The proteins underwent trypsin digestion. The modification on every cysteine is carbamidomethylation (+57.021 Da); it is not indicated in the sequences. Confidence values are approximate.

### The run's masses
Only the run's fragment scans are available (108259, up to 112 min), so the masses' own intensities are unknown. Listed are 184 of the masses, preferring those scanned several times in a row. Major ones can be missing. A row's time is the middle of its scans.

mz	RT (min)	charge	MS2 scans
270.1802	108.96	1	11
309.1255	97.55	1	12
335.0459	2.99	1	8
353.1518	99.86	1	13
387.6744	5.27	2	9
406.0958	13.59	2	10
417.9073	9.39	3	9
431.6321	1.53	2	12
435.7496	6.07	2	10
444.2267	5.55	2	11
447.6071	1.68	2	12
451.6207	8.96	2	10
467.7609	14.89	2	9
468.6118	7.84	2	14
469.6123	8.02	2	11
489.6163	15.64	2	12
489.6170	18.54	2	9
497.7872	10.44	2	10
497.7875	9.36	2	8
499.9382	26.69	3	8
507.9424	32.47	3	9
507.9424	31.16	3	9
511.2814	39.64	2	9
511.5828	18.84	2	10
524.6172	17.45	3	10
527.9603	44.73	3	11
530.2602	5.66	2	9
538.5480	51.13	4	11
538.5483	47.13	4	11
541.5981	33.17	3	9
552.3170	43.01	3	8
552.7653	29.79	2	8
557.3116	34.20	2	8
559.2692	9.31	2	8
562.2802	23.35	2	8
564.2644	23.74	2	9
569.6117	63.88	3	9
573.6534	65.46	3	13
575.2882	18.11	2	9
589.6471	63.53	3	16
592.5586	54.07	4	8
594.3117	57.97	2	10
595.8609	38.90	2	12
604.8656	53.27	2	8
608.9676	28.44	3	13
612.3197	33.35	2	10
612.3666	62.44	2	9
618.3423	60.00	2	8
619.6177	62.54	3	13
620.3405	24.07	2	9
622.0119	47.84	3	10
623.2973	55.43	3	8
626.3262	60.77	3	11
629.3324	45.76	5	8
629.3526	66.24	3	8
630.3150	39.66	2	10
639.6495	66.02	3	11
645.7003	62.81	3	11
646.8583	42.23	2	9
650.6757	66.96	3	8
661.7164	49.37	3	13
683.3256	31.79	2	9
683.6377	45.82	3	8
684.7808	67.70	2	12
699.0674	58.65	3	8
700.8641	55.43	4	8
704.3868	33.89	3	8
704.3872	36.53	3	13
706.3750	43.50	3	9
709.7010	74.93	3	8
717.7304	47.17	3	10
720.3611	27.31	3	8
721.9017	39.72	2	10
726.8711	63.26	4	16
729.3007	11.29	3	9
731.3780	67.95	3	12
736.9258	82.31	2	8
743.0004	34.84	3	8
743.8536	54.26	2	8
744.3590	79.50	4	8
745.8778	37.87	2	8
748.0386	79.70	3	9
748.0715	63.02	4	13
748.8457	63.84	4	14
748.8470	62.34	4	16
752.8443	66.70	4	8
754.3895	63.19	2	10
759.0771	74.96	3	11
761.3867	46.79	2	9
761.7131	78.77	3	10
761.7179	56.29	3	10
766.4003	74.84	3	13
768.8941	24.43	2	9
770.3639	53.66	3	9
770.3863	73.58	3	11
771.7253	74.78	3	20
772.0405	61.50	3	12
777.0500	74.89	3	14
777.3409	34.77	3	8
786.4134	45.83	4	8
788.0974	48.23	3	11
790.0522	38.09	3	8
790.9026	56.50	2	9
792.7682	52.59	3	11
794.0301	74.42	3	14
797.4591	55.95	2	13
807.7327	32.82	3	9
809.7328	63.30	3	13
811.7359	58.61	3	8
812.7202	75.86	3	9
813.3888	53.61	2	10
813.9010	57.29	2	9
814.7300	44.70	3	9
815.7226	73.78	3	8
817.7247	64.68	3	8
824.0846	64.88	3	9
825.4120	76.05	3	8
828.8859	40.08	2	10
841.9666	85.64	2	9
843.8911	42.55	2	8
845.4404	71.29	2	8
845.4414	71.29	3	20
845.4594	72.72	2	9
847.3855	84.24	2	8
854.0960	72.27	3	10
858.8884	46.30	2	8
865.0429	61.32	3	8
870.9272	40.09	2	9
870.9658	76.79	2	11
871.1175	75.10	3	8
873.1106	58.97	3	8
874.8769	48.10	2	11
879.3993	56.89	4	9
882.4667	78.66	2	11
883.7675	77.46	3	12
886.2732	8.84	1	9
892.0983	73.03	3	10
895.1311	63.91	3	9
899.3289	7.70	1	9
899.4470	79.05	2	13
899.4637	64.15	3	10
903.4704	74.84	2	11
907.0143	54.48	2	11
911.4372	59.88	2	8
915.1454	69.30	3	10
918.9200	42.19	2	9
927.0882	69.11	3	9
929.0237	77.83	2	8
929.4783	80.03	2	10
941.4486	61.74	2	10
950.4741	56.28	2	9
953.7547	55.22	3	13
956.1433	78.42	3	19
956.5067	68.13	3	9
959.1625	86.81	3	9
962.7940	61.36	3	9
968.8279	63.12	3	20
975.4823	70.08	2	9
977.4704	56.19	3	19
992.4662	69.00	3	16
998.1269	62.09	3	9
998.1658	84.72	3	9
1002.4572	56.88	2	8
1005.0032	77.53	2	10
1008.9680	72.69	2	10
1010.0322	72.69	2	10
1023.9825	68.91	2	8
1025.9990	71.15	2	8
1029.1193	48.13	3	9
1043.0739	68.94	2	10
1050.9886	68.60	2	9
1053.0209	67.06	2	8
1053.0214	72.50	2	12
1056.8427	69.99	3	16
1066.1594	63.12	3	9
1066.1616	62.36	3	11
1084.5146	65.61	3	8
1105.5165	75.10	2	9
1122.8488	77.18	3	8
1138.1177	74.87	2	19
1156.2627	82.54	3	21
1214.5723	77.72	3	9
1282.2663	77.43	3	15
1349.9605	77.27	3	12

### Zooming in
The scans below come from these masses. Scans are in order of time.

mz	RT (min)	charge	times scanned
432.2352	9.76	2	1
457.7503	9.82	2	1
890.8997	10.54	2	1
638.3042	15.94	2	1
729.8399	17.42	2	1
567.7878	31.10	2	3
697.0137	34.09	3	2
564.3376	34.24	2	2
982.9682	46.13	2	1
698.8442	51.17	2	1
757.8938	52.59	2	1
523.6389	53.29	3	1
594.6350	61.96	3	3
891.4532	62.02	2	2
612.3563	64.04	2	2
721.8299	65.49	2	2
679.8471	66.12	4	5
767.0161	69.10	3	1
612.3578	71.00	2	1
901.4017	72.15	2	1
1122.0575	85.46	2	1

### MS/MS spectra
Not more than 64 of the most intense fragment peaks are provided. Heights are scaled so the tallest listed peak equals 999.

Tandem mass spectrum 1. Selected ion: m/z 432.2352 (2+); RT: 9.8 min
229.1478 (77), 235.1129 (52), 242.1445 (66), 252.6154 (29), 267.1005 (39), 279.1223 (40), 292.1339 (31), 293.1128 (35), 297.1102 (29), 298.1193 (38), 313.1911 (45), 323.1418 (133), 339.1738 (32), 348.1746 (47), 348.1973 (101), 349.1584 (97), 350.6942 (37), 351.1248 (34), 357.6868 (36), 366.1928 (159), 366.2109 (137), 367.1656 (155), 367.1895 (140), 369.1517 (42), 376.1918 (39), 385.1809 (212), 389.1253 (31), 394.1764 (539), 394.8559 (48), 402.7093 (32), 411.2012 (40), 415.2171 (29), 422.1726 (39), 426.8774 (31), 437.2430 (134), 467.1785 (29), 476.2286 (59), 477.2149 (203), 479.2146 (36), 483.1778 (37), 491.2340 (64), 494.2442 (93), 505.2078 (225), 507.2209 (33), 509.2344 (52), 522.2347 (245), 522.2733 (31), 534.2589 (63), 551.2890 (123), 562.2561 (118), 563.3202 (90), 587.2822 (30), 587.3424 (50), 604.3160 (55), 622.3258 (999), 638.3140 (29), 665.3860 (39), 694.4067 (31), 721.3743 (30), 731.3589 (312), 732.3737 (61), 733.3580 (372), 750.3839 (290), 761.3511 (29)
Peaks accounted for:
366.2109 y3+
437.2430 y4+
551.2890 y5+
622.3258 y6+
750.3839 y7+
732.3737 b7+
534.2589 y5-NH3+
733.3580 y7-NH3+
357.6868 b7-H2O++
323.1418 int(NAH)
385.1809 int(QANA)
Suggested sequence: LQANAHPI
Match confidence: almost certain, 99%
Close rivals: n/a

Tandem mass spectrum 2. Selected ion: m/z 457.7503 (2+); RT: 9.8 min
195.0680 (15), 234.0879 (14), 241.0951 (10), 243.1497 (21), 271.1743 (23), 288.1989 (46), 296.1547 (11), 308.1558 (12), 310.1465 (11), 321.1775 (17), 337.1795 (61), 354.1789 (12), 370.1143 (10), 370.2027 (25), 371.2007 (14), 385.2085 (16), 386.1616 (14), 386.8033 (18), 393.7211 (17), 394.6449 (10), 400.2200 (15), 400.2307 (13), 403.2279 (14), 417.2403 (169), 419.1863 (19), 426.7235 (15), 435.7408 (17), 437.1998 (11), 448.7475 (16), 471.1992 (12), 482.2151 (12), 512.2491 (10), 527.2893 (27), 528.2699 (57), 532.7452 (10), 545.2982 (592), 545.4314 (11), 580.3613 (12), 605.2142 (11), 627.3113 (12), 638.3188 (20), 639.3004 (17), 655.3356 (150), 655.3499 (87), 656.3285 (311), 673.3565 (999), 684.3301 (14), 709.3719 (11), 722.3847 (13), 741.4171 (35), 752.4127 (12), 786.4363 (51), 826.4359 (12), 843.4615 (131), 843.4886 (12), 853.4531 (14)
Peaks accounted for:
288.1989 y2+
417.2403 y3+
545.2982 y4+
673.3565 y5+
337.1795 y5++
786.4363 y6+
393.7211 y6++
843.4615 y7+
370.2027 b4+
627.3113 b6+
271.1743 y2-NH3+
400.2200 y3-NH3+
527.2893 y4-H2O+
528.2699 y4-NH3+
655.3499 y5-H2O+
656.3285 y5-NH3+
385.2085 y6-NH3++
826.4359 y7-NH3+
722.3847 b7-H2O+
448.7475 precursor-H2O++
386.1616 int(QQE)
Suggested sequence: AGIQQEIR
Match confidence: highly likely, 95%
Close rivals: n/a

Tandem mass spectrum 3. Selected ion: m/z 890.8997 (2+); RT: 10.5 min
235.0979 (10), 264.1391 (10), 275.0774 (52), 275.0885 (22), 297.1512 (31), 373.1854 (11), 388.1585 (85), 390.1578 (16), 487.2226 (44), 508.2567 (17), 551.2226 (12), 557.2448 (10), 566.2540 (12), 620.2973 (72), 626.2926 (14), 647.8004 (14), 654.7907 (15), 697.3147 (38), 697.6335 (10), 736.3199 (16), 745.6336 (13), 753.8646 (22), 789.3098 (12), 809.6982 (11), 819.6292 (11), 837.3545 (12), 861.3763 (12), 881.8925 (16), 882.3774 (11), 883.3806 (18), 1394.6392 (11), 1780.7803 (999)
Peaks accounted for:
620.2973 y5+
487.2226 y8++
566.2540 y10++
697.3147 y12++
753.8646 y13++
275.0774 b2+
388.1585 b3+
557.2448 y10-H2O++
881.8925 precursor-H2O++
882.3774 precursor-NH3++
1780.7803 precursor+
Suggested sequence: NCIVYTGTHDNETTR
Match confidence: highly likely, 90%
Close rivals: n/a

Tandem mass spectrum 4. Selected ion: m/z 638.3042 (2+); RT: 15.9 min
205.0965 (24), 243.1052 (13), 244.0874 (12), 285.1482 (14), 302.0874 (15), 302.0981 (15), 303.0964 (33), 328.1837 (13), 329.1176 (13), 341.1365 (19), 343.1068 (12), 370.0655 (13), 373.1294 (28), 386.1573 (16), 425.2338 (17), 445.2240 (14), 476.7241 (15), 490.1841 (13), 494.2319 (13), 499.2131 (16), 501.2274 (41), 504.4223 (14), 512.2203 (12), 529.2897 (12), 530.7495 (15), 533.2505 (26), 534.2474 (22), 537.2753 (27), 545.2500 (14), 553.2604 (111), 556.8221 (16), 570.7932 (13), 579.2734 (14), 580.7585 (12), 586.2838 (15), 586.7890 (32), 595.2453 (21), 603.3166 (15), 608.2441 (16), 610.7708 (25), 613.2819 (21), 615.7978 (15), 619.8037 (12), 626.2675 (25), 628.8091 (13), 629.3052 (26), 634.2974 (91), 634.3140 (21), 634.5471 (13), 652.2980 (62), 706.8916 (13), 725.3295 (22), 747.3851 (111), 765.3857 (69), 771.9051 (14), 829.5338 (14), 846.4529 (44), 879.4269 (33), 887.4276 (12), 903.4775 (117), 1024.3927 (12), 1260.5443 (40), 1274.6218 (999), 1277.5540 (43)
Peaks accounted for:
533.2505 y5+
634.2974 y6+
747.3851 y7+
846.4529 y8+
903.4775 y9+
302.0981 b3+
373.1294 b4+
629.3052 precursor-H2O++
Suggested sequence: GEDAGVLTEEGAK
Match confidence: almost certain, 99%
Close rivals: n/a

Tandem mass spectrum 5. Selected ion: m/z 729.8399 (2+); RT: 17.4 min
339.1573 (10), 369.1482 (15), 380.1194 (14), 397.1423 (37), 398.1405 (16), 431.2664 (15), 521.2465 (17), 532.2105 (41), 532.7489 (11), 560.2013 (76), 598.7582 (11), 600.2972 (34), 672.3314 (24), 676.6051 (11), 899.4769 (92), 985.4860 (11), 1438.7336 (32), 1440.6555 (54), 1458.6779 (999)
Peaks accounted for:
431.2664 y4+
899.4769 y8+
600.2972 y10++
672.3314 y12++
397.1423 b4+
560.2013 b5+
369.1482 a4+
532.2105 a5+
1458.6779 precursor+
Suggested sequence: DGSHYPIEENVAK
Match confidence: highly likely, 90%
Close rivals: n/a

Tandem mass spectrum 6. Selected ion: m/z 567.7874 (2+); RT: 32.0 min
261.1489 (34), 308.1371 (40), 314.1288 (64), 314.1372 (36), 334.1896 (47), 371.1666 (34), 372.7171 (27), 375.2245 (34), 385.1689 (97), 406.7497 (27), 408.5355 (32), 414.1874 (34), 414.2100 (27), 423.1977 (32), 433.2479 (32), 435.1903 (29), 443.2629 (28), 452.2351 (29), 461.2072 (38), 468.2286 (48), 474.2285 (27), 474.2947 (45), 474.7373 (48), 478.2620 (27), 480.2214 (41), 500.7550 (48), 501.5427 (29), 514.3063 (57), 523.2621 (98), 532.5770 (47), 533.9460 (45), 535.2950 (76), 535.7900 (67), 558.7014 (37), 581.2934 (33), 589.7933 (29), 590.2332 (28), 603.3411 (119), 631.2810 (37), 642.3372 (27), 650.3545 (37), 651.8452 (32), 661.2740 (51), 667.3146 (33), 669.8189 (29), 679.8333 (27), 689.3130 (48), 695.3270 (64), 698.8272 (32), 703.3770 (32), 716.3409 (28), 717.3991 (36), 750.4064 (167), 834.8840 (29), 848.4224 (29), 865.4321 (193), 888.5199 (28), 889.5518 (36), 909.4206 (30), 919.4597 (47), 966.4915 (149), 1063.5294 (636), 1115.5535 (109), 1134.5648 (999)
Peaks accounted for:
375.2245 y3+
474.2947 y4+
603.3411 y5+
750.4064 y6+
865.4321 y7+
966.4915 y8+
1063.5294 y9+
385.1689 b4+
661.2740 b6+
474.7373 y8-H2O++
523.2621 y9-H2O++
1134.5648 precursor+
314.1288 int(PTD)
Suggested sequence: APTDFEVTVR
Match confidence: almost certain, 99%
Close rivals: n/a

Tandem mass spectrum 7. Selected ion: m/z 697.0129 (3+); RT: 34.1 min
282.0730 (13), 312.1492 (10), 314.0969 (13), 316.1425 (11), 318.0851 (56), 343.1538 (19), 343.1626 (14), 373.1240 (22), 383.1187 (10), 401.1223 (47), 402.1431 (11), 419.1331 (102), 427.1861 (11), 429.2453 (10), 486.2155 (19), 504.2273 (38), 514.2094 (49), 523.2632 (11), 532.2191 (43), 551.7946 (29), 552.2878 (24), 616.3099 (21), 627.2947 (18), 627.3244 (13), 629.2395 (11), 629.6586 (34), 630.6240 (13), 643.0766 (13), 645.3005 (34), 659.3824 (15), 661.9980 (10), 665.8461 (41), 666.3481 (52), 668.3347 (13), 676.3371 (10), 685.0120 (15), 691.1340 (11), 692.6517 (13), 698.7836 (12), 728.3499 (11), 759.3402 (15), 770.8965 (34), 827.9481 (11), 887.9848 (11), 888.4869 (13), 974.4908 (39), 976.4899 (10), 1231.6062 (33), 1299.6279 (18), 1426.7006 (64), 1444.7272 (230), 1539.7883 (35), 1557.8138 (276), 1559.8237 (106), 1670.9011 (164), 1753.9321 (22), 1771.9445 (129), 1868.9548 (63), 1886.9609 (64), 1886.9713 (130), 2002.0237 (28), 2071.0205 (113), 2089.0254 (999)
Peaks accounted for:
659.3824 y5+
974.4908 y8+
551.7946 y9++
1231.6062 y10+
616.3099 y10++
665.8461 y11++
1444.7272 y12+
1557.8138 y13+
1670.9011 y14+
1771.9445 y15+
1886.9713 y16+
629.6586 y16+++
2002.0237 y17+
318.0851 b3+
419.1331 b4+
532.2191 b5+
645.3005 b6+
759.3402 b7+
1426.7006 y12-H2O+
1539.7883 y13-H2O+
770.8965 y13-NH3++
1753.9321 y15-H2O+
1868.9548 y16-H2O+
401.1223 b4-H2O+
514.2094 b5-H2O+
627.2947 b6-H2O+
504.2273 a5+
2089.0254 precursor+
666.3481 y11++ 13C
Suggested sequence: SDDTLLNVEKGEEERLNK
Match confidence: almost certain, 99%
Close rivals: n/a

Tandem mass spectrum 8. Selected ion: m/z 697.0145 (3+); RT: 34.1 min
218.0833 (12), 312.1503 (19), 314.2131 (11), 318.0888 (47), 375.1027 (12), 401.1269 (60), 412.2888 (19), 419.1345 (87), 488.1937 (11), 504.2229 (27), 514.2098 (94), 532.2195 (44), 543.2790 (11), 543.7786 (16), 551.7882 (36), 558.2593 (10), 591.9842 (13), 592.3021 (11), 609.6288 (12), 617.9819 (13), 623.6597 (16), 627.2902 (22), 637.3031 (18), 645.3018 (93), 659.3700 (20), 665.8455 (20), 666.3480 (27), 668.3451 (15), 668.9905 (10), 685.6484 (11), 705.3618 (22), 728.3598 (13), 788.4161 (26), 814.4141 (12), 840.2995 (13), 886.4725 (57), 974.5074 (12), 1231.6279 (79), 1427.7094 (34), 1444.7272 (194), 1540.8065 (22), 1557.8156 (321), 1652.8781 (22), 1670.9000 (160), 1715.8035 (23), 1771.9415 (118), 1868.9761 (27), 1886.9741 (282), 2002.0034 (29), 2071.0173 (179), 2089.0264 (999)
The same precursor as scan 7 and at about the same time. Recurring here: that scan's y10+, y11++, y12+, y13+, y14+, y15+, y16+ and y17+.
Peaks accounted for:
659.3700 y5+
788.4161 y6+
974.5074 y8+
551.7882 y9++
1231.6279 y10+
665.8455 y11++
1444.7272 y12+
1557.8156 y13+
1670.9000 y14+
1771.9415 y15+
886.4725 y15++
1886.9741 y16+
2002.0034 y17+
318.0888 b3+
419.1345 b4+
532.2195 b5+
645.3018 b6+
1715.8035 b15+
543.2790 y9-NH3++
1427.7094 y12-NH3+
1540.8065 y13-NH3+
1652.8781 y14-H2O+
1868.9761 y16-H2O+
401.1269 b4-H2O+
514.2098 b5-H2O+
627.2902 b6-H2O+
504.2229 a5+
2089.0264 precursor+
666.3480 y11++ 13C
Suggested sequence: SDDTLLNVEKGEEERLNK
Match confidence: almost certain, 99%
Close rivals: n/a

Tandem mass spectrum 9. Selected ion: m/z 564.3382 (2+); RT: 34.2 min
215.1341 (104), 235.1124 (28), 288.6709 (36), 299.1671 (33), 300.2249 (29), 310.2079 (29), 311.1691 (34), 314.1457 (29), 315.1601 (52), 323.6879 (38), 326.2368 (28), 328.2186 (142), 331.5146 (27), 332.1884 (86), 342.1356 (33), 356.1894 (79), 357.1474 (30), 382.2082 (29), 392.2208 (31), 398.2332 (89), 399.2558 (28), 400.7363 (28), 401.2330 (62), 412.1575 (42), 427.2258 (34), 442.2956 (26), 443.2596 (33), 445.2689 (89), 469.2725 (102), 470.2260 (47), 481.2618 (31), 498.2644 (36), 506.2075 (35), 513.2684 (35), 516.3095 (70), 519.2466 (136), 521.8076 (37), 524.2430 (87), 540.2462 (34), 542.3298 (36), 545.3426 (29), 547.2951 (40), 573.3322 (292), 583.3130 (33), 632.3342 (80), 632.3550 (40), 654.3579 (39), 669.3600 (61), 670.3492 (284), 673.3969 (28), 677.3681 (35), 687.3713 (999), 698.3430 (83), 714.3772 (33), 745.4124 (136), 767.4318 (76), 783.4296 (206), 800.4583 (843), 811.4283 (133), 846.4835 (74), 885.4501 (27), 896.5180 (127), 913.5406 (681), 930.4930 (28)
Peaks accounted for:
332.1884 y3+
445.2689 y4+
516.3095 y5+
573.3322 y6+
687.3713 y7+
800.4583 y8+
400.7363 y8++
913.5406 y9+
215.1341 b2+
328.2186 b3+
315.1601 y3-NH3+
670.3492 y7-NH3+
783.4296 y8-NH3+
392.2208 y8-NH3++
896.5180 y9-NH3+
310.2079 b3-H2O+
300.2249 a3+
299.1671 int(ALN)
356.1894 int(INGA)
398.2332 int(LING)
Suggested sequence: TILINGALNAK
Match confidence: almost certain, 99%
Close rivals: n/a

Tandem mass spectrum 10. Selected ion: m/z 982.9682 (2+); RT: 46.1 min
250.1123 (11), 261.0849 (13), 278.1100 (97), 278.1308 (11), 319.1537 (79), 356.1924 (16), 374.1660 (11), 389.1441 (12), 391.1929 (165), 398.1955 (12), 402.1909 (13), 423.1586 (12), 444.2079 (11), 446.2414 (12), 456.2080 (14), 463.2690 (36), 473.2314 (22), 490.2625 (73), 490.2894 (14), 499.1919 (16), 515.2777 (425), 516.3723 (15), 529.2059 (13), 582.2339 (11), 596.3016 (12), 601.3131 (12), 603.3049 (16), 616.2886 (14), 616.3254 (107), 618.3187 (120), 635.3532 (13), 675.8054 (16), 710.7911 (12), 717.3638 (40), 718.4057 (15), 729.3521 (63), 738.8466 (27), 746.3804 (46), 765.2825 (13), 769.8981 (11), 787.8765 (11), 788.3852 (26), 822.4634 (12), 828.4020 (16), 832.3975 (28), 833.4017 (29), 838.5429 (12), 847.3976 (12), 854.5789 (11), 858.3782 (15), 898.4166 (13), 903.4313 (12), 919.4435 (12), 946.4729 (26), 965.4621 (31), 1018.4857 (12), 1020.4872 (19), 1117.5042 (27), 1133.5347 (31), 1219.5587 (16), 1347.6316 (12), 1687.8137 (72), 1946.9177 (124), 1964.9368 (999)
Peaks accounted for:
319.1537 y3+
515.2777 y5+
616.3254 y6+
717.3638 y7+
832.3975 y8+
1018.4857 y9+
1219.5587 y11+
1347.6316 y12+
787.8765 y14++
1687.8137 y15+
278.1100 b2+
391.1929 b3+
490.2625 b4+
618.3187 b5+
746.3804 b6+
833.4017 b7+
1133.5347 b9+
261.0849 b2-NH3+
374.1660 b3-NH3+
473.2314 b4-NH3+
729.3521 b6-NH3+
250.1123 a2+
356.1924 int(VQQ)
Suggested sequence: YNIVQQSNWDTTPVDGK
Match confidence: almost certain, 99%
Close rivals: n/a

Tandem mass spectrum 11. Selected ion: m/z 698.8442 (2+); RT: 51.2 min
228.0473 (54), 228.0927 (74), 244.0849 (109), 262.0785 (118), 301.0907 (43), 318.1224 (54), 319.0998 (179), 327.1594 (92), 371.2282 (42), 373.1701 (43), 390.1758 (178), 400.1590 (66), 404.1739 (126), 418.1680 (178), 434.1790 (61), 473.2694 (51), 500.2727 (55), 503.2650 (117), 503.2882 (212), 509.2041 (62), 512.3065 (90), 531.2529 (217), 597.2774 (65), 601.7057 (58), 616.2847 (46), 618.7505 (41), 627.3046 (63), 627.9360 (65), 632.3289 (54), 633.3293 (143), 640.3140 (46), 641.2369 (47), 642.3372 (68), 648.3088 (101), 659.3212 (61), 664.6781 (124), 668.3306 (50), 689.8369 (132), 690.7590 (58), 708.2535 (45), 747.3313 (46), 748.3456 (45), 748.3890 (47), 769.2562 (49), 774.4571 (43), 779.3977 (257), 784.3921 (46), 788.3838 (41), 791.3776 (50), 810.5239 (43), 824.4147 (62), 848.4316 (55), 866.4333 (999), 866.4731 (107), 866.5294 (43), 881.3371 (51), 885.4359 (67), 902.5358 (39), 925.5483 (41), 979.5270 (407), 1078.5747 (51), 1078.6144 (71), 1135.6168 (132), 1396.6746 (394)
Peaks accounted for:
503.2882 y5+
632.3289 y6+
779.3977 y7+
866.4333 y8+
979.5270 y9+
1078.5747 y10+
1135.6168 y11+
648.3088 y12++
262.0785 b2+
319.0998 b3+
418.1680 b4+
531.2529 b5+
848.4316 y8-H2O+
301.0907 b3-H2O+
400.1590 b4-H2O+
747.3313 b7-H2O+
390.1758 a4+
689.8369 precursor-H2O++
1396.6746 precursor+
Suggested sequence: TCGVISFELTGGR
Match confidence: almost certain, 99%
Close rivals: n/a

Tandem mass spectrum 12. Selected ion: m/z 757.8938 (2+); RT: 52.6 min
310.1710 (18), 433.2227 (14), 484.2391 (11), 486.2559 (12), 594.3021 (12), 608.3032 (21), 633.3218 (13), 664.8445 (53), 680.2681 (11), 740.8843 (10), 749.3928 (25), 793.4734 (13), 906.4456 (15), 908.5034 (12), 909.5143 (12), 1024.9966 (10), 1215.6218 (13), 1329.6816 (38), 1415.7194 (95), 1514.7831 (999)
Peaks accounted for:
310.1710 y2+
793.4734 y6+
908.5034 y7+
1215.6218 y9+
608.3032 y9++
664.8445 y10++
1415.7194 y11+
594.3021 b10-H2O++
749.3928 precursor-NH3++
1514.7831 precursor+
909.5143 y7+ 13C
Suggested sequence: VSLCFDKELLYK
Match confidence: almost certain, 99%
Close rivals: n/a

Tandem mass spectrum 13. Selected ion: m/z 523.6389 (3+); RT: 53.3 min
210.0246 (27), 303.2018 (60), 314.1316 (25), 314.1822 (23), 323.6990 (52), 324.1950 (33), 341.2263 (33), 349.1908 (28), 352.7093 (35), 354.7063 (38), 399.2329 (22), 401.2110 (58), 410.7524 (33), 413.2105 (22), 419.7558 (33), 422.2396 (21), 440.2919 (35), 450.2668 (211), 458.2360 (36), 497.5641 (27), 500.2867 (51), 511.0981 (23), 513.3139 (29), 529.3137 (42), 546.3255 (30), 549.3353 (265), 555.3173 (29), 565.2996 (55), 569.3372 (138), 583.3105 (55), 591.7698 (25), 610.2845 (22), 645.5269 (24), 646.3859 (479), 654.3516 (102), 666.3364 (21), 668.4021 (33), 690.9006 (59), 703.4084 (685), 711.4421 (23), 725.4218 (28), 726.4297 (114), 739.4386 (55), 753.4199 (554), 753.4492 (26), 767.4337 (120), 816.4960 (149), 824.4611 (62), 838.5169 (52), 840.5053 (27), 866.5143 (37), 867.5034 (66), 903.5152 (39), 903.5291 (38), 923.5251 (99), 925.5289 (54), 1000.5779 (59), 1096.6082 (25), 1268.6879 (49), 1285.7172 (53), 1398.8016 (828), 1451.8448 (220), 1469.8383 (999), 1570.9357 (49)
Peaks accounted for:
303.2018 y3+
450.2668 y4+
549.3353 y5+
646.3859 y6+
323.6990 y6++
703.4084 y7+
816.4960 y8+
903.5291 y9+
1000.5779 y10+
1285.7172 y12+
1398.8016 y13+
1469.8383 y14+
440.2919 b4+
569.3372 b5+
753.4199 b7+
923.5251 b9+
1268.6879 y12-NH3+
690.9006 y13-H2O++
725.4218 a7+
314.1316 int(EPS)
341.2263 int(ALR)
399.2329 int(LRE)
500.2867 int(PVFGV)
Suggested sequence: VALREPSLGPVFGVK
Match confidence: almost certain, 99%
Close rivals: n/a

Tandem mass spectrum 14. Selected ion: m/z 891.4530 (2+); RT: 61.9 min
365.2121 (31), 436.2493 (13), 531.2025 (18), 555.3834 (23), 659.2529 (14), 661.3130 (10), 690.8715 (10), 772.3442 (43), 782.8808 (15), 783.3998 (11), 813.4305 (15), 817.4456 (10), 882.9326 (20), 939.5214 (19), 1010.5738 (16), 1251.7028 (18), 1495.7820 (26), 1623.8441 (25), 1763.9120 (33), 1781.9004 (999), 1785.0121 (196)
Peaks accounted for:
365.2121 y3+
436.2493 y4+
939.5214 y8+
1010.5738 y9+
1251.7028 y11+
690.8715 y12++
1623.8441 y14+
531.2025 b5+
659.2529 b6+
772.3442 b7+
782.8808 b14++
882.9326 precursor-NH3++
1781.9004 precursor+
Suggested sequence: GTENEQLAKDFLAFAK
Match confidence: almost certain, 99%
Close rivals: n/a

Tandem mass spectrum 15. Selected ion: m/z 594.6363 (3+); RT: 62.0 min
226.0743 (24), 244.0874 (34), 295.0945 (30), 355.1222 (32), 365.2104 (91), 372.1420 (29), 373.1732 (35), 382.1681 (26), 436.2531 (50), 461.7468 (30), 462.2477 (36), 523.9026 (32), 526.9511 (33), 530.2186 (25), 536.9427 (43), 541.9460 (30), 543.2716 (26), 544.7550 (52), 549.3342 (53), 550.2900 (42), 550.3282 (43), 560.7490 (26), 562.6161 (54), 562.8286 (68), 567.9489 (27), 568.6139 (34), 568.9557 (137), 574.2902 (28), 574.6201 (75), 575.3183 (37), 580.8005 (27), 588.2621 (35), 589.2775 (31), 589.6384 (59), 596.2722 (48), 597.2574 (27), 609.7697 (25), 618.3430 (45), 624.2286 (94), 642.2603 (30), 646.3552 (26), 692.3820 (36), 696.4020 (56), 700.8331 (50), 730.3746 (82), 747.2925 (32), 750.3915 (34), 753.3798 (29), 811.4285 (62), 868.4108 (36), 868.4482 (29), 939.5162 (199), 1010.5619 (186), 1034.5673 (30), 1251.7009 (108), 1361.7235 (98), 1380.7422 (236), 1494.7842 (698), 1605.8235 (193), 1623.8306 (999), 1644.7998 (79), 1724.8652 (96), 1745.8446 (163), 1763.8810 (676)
The same neutral mass as scan 14, in a different charge state and at about the same time. Shared peaks include that scan's y3+, y4+, y8+, y9+, y11+ and y14+.
Peaks accounted for:
365.2104 y3+
436.2531 y4+
549.3342 y5+
696.4020 y6+
811.4285 y7+
939.5162 y8+
1010.5619 y9+
1251.7009 y11+
1380.7422 y12+
1494.7842 y13+
1623.8306 y14+
541.9460 y14+++
1724.8652 y15+
461.7468 y8-NH3++
1605.8235 y14-H2O+
700.8331 b13-NH3++
Suggested sequence: GTENEQLAKDFLAFAK
Match confidence: almost certain, 99%
Close rivals: n/a

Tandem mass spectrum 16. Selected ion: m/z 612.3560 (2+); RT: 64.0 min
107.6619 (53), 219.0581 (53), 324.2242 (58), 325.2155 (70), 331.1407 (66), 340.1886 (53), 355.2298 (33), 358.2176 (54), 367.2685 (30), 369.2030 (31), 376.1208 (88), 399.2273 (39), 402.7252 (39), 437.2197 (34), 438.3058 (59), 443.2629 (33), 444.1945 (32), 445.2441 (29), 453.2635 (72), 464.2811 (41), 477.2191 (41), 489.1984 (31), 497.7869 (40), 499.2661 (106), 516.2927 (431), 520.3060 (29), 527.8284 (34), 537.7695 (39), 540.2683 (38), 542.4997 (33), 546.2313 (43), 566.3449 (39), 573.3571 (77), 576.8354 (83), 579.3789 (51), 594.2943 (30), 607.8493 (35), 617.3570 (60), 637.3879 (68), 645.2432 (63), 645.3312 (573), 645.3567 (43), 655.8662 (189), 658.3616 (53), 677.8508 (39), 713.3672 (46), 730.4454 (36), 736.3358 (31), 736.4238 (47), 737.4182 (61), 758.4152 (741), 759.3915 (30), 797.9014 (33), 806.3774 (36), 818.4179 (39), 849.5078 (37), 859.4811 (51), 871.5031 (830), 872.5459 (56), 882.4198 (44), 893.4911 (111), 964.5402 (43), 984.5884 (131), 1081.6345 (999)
Peaks accounted for:
516.2927 y4+
645.3312 y5+
758.4152 y6+
871.5031 y7+
984.5884 y8+
1081.6345 y9+
576.8354 y10++
579.3789 b6+
499.2661 y4-NH3+
324.2242 int(PIL)
453.2635 int(LLEP)
Suggested sequence: AAPILLEPIMR
Match confidence: almost certain, 99%
Close rivals: n/a

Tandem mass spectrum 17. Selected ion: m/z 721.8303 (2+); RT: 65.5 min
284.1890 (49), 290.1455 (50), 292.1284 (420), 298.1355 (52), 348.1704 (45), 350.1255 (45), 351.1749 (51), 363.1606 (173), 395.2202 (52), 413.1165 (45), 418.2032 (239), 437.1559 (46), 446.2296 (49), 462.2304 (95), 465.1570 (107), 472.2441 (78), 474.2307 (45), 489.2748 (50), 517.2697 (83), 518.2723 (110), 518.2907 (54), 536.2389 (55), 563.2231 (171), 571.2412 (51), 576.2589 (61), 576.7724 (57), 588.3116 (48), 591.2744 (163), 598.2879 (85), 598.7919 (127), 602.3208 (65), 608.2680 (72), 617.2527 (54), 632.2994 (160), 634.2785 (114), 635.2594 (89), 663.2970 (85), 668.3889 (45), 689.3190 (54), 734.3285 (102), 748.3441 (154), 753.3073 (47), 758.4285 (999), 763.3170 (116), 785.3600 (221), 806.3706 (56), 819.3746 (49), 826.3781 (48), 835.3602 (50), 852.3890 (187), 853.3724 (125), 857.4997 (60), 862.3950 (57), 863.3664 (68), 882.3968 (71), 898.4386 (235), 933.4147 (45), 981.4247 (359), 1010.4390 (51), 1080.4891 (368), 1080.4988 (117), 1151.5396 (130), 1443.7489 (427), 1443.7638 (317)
Peaks accounted for:
292.1284 y2+
363.1606 y3+
462.2304 y4+
591.2744 y5+
290.1455 b3+
418.2032 b4+
517.2697 b5+
632.2994 b6+
689.3190 b7+
852.3890 b8+
981.4247 b9+
1080.4988 b10+
1151.5396 b11+
835.3602 b8-NH3+
489.2748 a5+
465.1570 int(DGYE)
Suggested sequence: AFAQVDGYEVALC
Match confidence: almost certain, 99%
Close rivals: n/a

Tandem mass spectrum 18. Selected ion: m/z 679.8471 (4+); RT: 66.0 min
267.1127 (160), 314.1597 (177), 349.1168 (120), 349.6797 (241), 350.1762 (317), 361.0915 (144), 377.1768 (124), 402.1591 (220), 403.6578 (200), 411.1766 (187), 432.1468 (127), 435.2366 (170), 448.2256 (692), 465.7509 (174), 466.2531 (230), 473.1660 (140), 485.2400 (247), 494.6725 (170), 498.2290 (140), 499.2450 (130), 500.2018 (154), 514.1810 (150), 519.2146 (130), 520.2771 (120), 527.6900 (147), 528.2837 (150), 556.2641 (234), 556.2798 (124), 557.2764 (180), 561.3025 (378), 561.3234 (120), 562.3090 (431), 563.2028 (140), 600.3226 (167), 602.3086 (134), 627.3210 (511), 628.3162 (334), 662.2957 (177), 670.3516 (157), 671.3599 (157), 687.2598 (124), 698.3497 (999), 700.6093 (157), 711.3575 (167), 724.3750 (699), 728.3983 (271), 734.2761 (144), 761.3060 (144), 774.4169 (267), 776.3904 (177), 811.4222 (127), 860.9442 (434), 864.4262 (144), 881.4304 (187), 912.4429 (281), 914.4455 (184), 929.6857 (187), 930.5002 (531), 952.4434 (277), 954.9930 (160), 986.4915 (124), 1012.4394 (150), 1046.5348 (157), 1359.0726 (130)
Peaks accounted for:
930.5002 y9+
465.7509 y9++
602.3086 y11++
711.3575 y13++
485.2400 b5+
556.2798 b6+
627.3210 b7+
314.1597 b7++
698.3497 b8+
349.6797 b8++
811.4222 b9+
499.2450 b11++
528.2837 a6+
Suggested sequence: RAADAAAAIGEGLQAFCIPGSVADTRK
Match confidence: highly likely, 90%
Close rivals: n/a

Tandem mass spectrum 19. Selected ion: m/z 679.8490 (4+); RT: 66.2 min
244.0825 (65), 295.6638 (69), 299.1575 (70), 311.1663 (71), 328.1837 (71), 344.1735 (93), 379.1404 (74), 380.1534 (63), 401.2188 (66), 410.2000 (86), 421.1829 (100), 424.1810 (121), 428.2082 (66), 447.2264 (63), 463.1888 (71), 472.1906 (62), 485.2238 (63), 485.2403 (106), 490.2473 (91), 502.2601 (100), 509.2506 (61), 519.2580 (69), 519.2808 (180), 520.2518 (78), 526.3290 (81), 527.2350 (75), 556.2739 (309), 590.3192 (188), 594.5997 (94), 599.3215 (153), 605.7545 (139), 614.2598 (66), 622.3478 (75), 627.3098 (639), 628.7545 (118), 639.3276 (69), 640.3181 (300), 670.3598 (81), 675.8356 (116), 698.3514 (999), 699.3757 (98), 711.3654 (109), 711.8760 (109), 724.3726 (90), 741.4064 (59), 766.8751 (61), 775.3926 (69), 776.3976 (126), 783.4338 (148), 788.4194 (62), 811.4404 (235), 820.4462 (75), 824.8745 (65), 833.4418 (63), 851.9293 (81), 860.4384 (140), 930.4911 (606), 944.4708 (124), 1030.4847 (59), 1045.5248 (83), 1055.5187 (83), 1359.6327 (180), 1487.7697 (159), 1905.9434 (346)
Same precursor as scan 18 and at about the same time. Shared peaks include scan 18's b5+, b6+, b7+, b8+, b9+, y9+ and y13++.
Peaks accounted for:
519.2808 y4+
590.3192 y5+
295.6638 y5++
833.4418 y8+
930.4911 y9+
675.8356 y12++
711.3654 y13++
775.3926 y14++
860.4384 y16++
1905.9434 y18+
1045.5248 y20++
485.2403 b5+
556.2739 b6+
627.3098 b7+
698.3514 b8+
811.4404 b9+
502.2601 y4-NH3+
766.8751 y14-NH3++
851.9293 y16-NH3++
944.4708 y18-H2O++
490.2473 b11-H2O++
519.2580 b12-NH3++
639.3276 b14-H2O++
1055.5187 b22-NH3++
599.3215 a7+
670.3598 a8+
379.1404 int(AFC)
421.1829 int(FCI)
428.2082 int(EGLQ)
Suggested sequence: RAADAAAAIGEGLQAFCIPGSVADTRK
Match confidence: almost certain, 99%
Close rivals: n/a

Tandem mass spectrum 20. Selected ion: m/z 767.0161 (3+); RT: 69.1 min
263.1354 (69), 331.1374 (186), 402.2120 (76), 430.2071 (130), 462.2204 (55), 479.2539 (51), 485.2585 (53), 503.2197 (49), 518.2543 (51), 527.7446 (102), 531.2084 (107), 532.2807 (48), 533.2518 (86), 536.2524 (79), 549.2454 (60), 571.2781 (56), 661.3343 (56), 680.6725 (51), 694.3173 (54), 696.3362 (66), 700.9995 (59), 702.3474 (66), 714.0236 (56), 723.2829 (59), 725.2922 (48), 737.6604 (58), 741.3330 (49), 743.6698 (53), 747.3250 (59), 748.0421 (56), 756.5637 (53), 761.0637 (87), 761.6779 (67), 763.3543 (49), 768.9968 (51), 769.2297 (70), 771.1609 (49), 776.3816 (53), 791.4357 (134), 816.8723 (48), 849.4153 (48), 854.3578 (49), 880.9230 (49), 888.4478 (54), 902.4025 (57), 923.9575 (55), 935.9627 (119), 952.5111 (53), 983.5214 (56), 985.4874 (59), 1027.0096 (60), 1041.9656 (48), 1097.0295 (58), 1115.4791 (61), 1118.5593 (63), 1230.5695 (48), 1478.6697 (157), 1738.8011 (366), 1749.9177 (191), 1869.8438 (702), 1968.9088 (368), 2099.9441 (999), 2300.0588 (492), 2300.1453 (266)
Peaks accounted for:
725.2922 y5+
1115.4791 y8+
1478.6697 y11+
1738.8011 y13+
1869.8438 y14+
1968.9088 y15+
2099.9441 y16+
331.1374 b3+
430.2071 b4+
536.2524 b9++
1041.9656 y16-NH3++
527.7446 b9-NH3++
402.2120 a4+
Suggested sequence: AQMVMPYHILFDQYEEER
Match confidence: more likely than not, 80%
Close rivals: none of these, less likely, 20%

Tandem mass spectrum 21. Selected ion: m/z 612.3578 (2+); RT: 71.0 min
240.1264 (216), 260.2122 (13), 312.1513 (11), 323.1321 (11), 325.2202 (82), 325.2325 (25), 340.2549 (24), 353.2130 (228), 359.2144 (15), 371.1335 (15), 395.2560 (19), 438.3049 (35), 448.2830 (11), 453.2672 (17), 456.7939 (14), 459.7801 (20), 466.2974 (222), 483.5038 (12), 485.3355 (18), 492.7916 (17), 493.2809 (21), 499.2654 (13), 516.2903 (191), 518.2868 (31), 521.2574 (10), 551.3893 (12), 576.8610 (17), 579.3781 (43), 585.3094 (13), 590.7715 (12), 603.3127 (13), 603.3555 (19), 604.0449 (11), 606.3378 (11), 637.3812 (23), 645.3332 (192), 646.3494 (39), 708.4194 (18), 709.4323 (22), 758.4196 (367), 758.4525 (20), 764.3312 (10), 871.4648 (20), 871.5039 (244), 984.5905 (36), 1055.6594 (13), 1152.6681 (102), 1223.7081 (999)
Same precursor as scan 16, but 7 min later. The peaks in common include that scan's b6+, y4+, y5+, y6+, y7+ and y8+.
Peaks accounted for:
516.2903 y4+
645.3332 y5+
758.4196 y6+
871.5039 y7+
984.5905 y8+
492.7916 y8++
1152.6681 y10+
353.2130 b4+
466.2974 b5+
579.3781 b6+
708.4194 b7+
499.2654 y4-NH3+
448.2830 b5-H2O+
325.2202 a4+
438.3049 a5+
551.3893 a6+
603.3555 precursor-H2O++
1223.7081 precursor+
340.2549 int(ILL)
453.2672 int(LLEP)
Suggested sequence: AAPILLEPIMR
Match confidence: almost certain, 99%
Close rivals: n/a

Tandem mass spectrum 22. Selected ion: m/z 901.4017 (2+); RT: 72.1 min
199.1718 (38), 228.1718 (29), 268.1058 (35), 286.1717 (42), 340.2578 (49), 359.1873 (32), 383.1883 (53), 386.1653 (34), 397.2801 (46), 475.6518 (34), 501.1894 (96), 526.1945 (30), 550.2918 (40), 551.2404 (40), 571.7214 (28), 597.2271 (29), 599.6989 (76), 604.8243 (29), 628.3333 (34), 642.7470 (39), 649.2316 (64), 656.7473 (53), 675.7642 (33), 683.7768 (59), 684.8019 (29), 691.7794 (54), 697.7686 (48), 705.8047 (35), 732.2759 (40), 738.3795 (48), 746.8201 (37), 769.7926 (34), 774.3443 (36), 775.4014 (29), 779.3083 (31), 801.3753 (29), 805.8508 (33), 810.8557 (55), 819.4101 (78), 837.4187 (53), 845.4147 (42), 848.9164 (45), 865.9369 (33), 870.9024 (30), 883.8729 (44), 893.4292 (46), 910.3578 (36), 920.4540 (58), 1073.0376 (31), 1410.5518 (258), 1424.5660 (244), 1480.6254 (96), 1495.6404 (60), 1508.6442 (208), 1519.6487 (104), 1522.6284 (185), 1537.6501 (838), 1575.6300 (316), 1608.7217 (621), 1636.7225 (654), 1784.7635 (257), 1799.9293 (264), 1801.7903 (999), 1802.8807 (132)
Peaks accounted for:
551.2404 y5+
1575.6300 y14+
340.2578 b3+
397.2801 b4+
893.4292 b8+
1480.6254 b13+
1537.6501 b14+
1636.7225 b15+
779.3083 y14-H2O++
1519.6487 b14-H2O+
1608.7217 a15+
1801.7903 precursor+
386.1653 int(DNGV)
Suggested sequence: LLIGDDEHGWDDNGVF
Match confidence: almost certain, 99%
Close rivals: n/a

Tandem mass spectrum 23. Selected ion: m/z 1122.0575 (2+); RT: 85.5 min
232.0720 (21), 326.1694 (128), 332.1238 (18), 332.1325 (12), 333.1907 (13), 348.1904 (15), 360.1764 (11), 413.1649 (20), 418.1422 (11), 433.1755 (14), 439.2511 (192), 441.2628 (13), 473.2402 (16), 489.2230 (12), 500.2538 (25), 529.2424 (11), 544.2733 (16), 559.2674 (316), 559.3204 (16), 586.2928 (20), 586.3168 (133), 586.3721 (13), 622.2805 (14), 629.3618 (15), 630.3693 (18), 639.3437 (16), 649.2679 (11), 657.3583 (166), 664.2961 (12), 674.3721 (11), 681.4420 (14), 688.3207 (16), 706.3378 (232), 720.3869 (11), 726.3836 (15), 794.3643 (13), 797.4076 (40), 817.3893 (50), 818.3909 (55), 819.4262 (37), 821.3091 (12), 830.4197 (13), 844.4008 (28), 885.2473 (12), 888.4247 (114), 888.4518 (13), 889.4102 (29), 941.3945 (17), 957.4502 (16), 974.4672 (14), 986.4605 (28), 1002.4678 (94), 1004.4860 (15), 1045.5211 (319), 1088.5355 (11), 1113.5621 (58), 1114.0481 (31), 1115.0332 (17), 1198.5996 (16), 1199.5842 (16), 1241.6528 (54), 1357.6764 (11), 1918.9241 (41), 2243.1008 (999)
Peaks accounted for:
559.2674 y5+
706.3378 y6+
819.4262 y7+
1045.5211 y9+
1241.6528 y11+
326.1694 b3+
439.2511 b4+
586.3168 b5+
657.3583 b6+
817.3893 b7+
888.4247 b8+
1002.4678 b9+
1198.5996 b11+
688.3207 y6-H2O+
639.3437 b6-H2O+
629.3618 a6+
974.4672 a9+
1113.5621 precursor-NH3++
2243.1008 precursor+
232.0720 int(AC)
413.1649 int(PDEA)
473.2402 int(IFPD)
Suggested sequence: DPIIFACANPVPEIFPDEAK
Match confidence: almost certain, 99%
Close rivals: n/a

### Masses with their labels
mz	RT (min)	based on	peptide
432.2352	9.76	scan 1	LQANAHPI
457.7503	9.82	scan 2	AGIQQEIR
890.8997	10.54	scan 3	NCIVYTGTHDNETTR
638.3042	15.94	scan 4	GEDAGVLTEEGAK
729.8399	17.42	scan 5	DGSHYPIEENVAK
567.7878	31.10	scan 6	APTDFEVTVR
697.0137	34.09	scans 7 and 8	SDDTLLNVEKGEEERLNK
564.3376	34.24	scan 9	TILINGALNAK
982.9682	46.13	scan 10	YNIVQQSNWDTTPVDGK
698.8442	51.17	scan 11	TCGVISFELTGGR
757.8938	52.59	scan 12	VSLCFDKELLYK
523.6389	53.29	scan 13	VALREPSLGPVFGVK
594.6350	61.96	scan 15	GTENEQLAKDFLAFAK
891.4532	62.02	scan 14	GTENEQLAKDFLAFAK
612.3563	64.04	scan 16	AAPILLEPIMR
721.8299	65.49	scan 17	AFAQVDGYEVALC
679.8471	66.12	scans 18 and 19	RAADAAAAIGEGLQAFCIPGSVADTRK
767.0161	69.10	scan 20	AQMVMPYHILFDQYEEER (uncertain)
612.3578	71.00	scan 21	AAPILLEPIMR
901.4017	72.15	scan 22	LLIGDDEHGWDDNGVF
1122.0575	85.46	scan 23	DPIIFACANPVPEIFPDEAK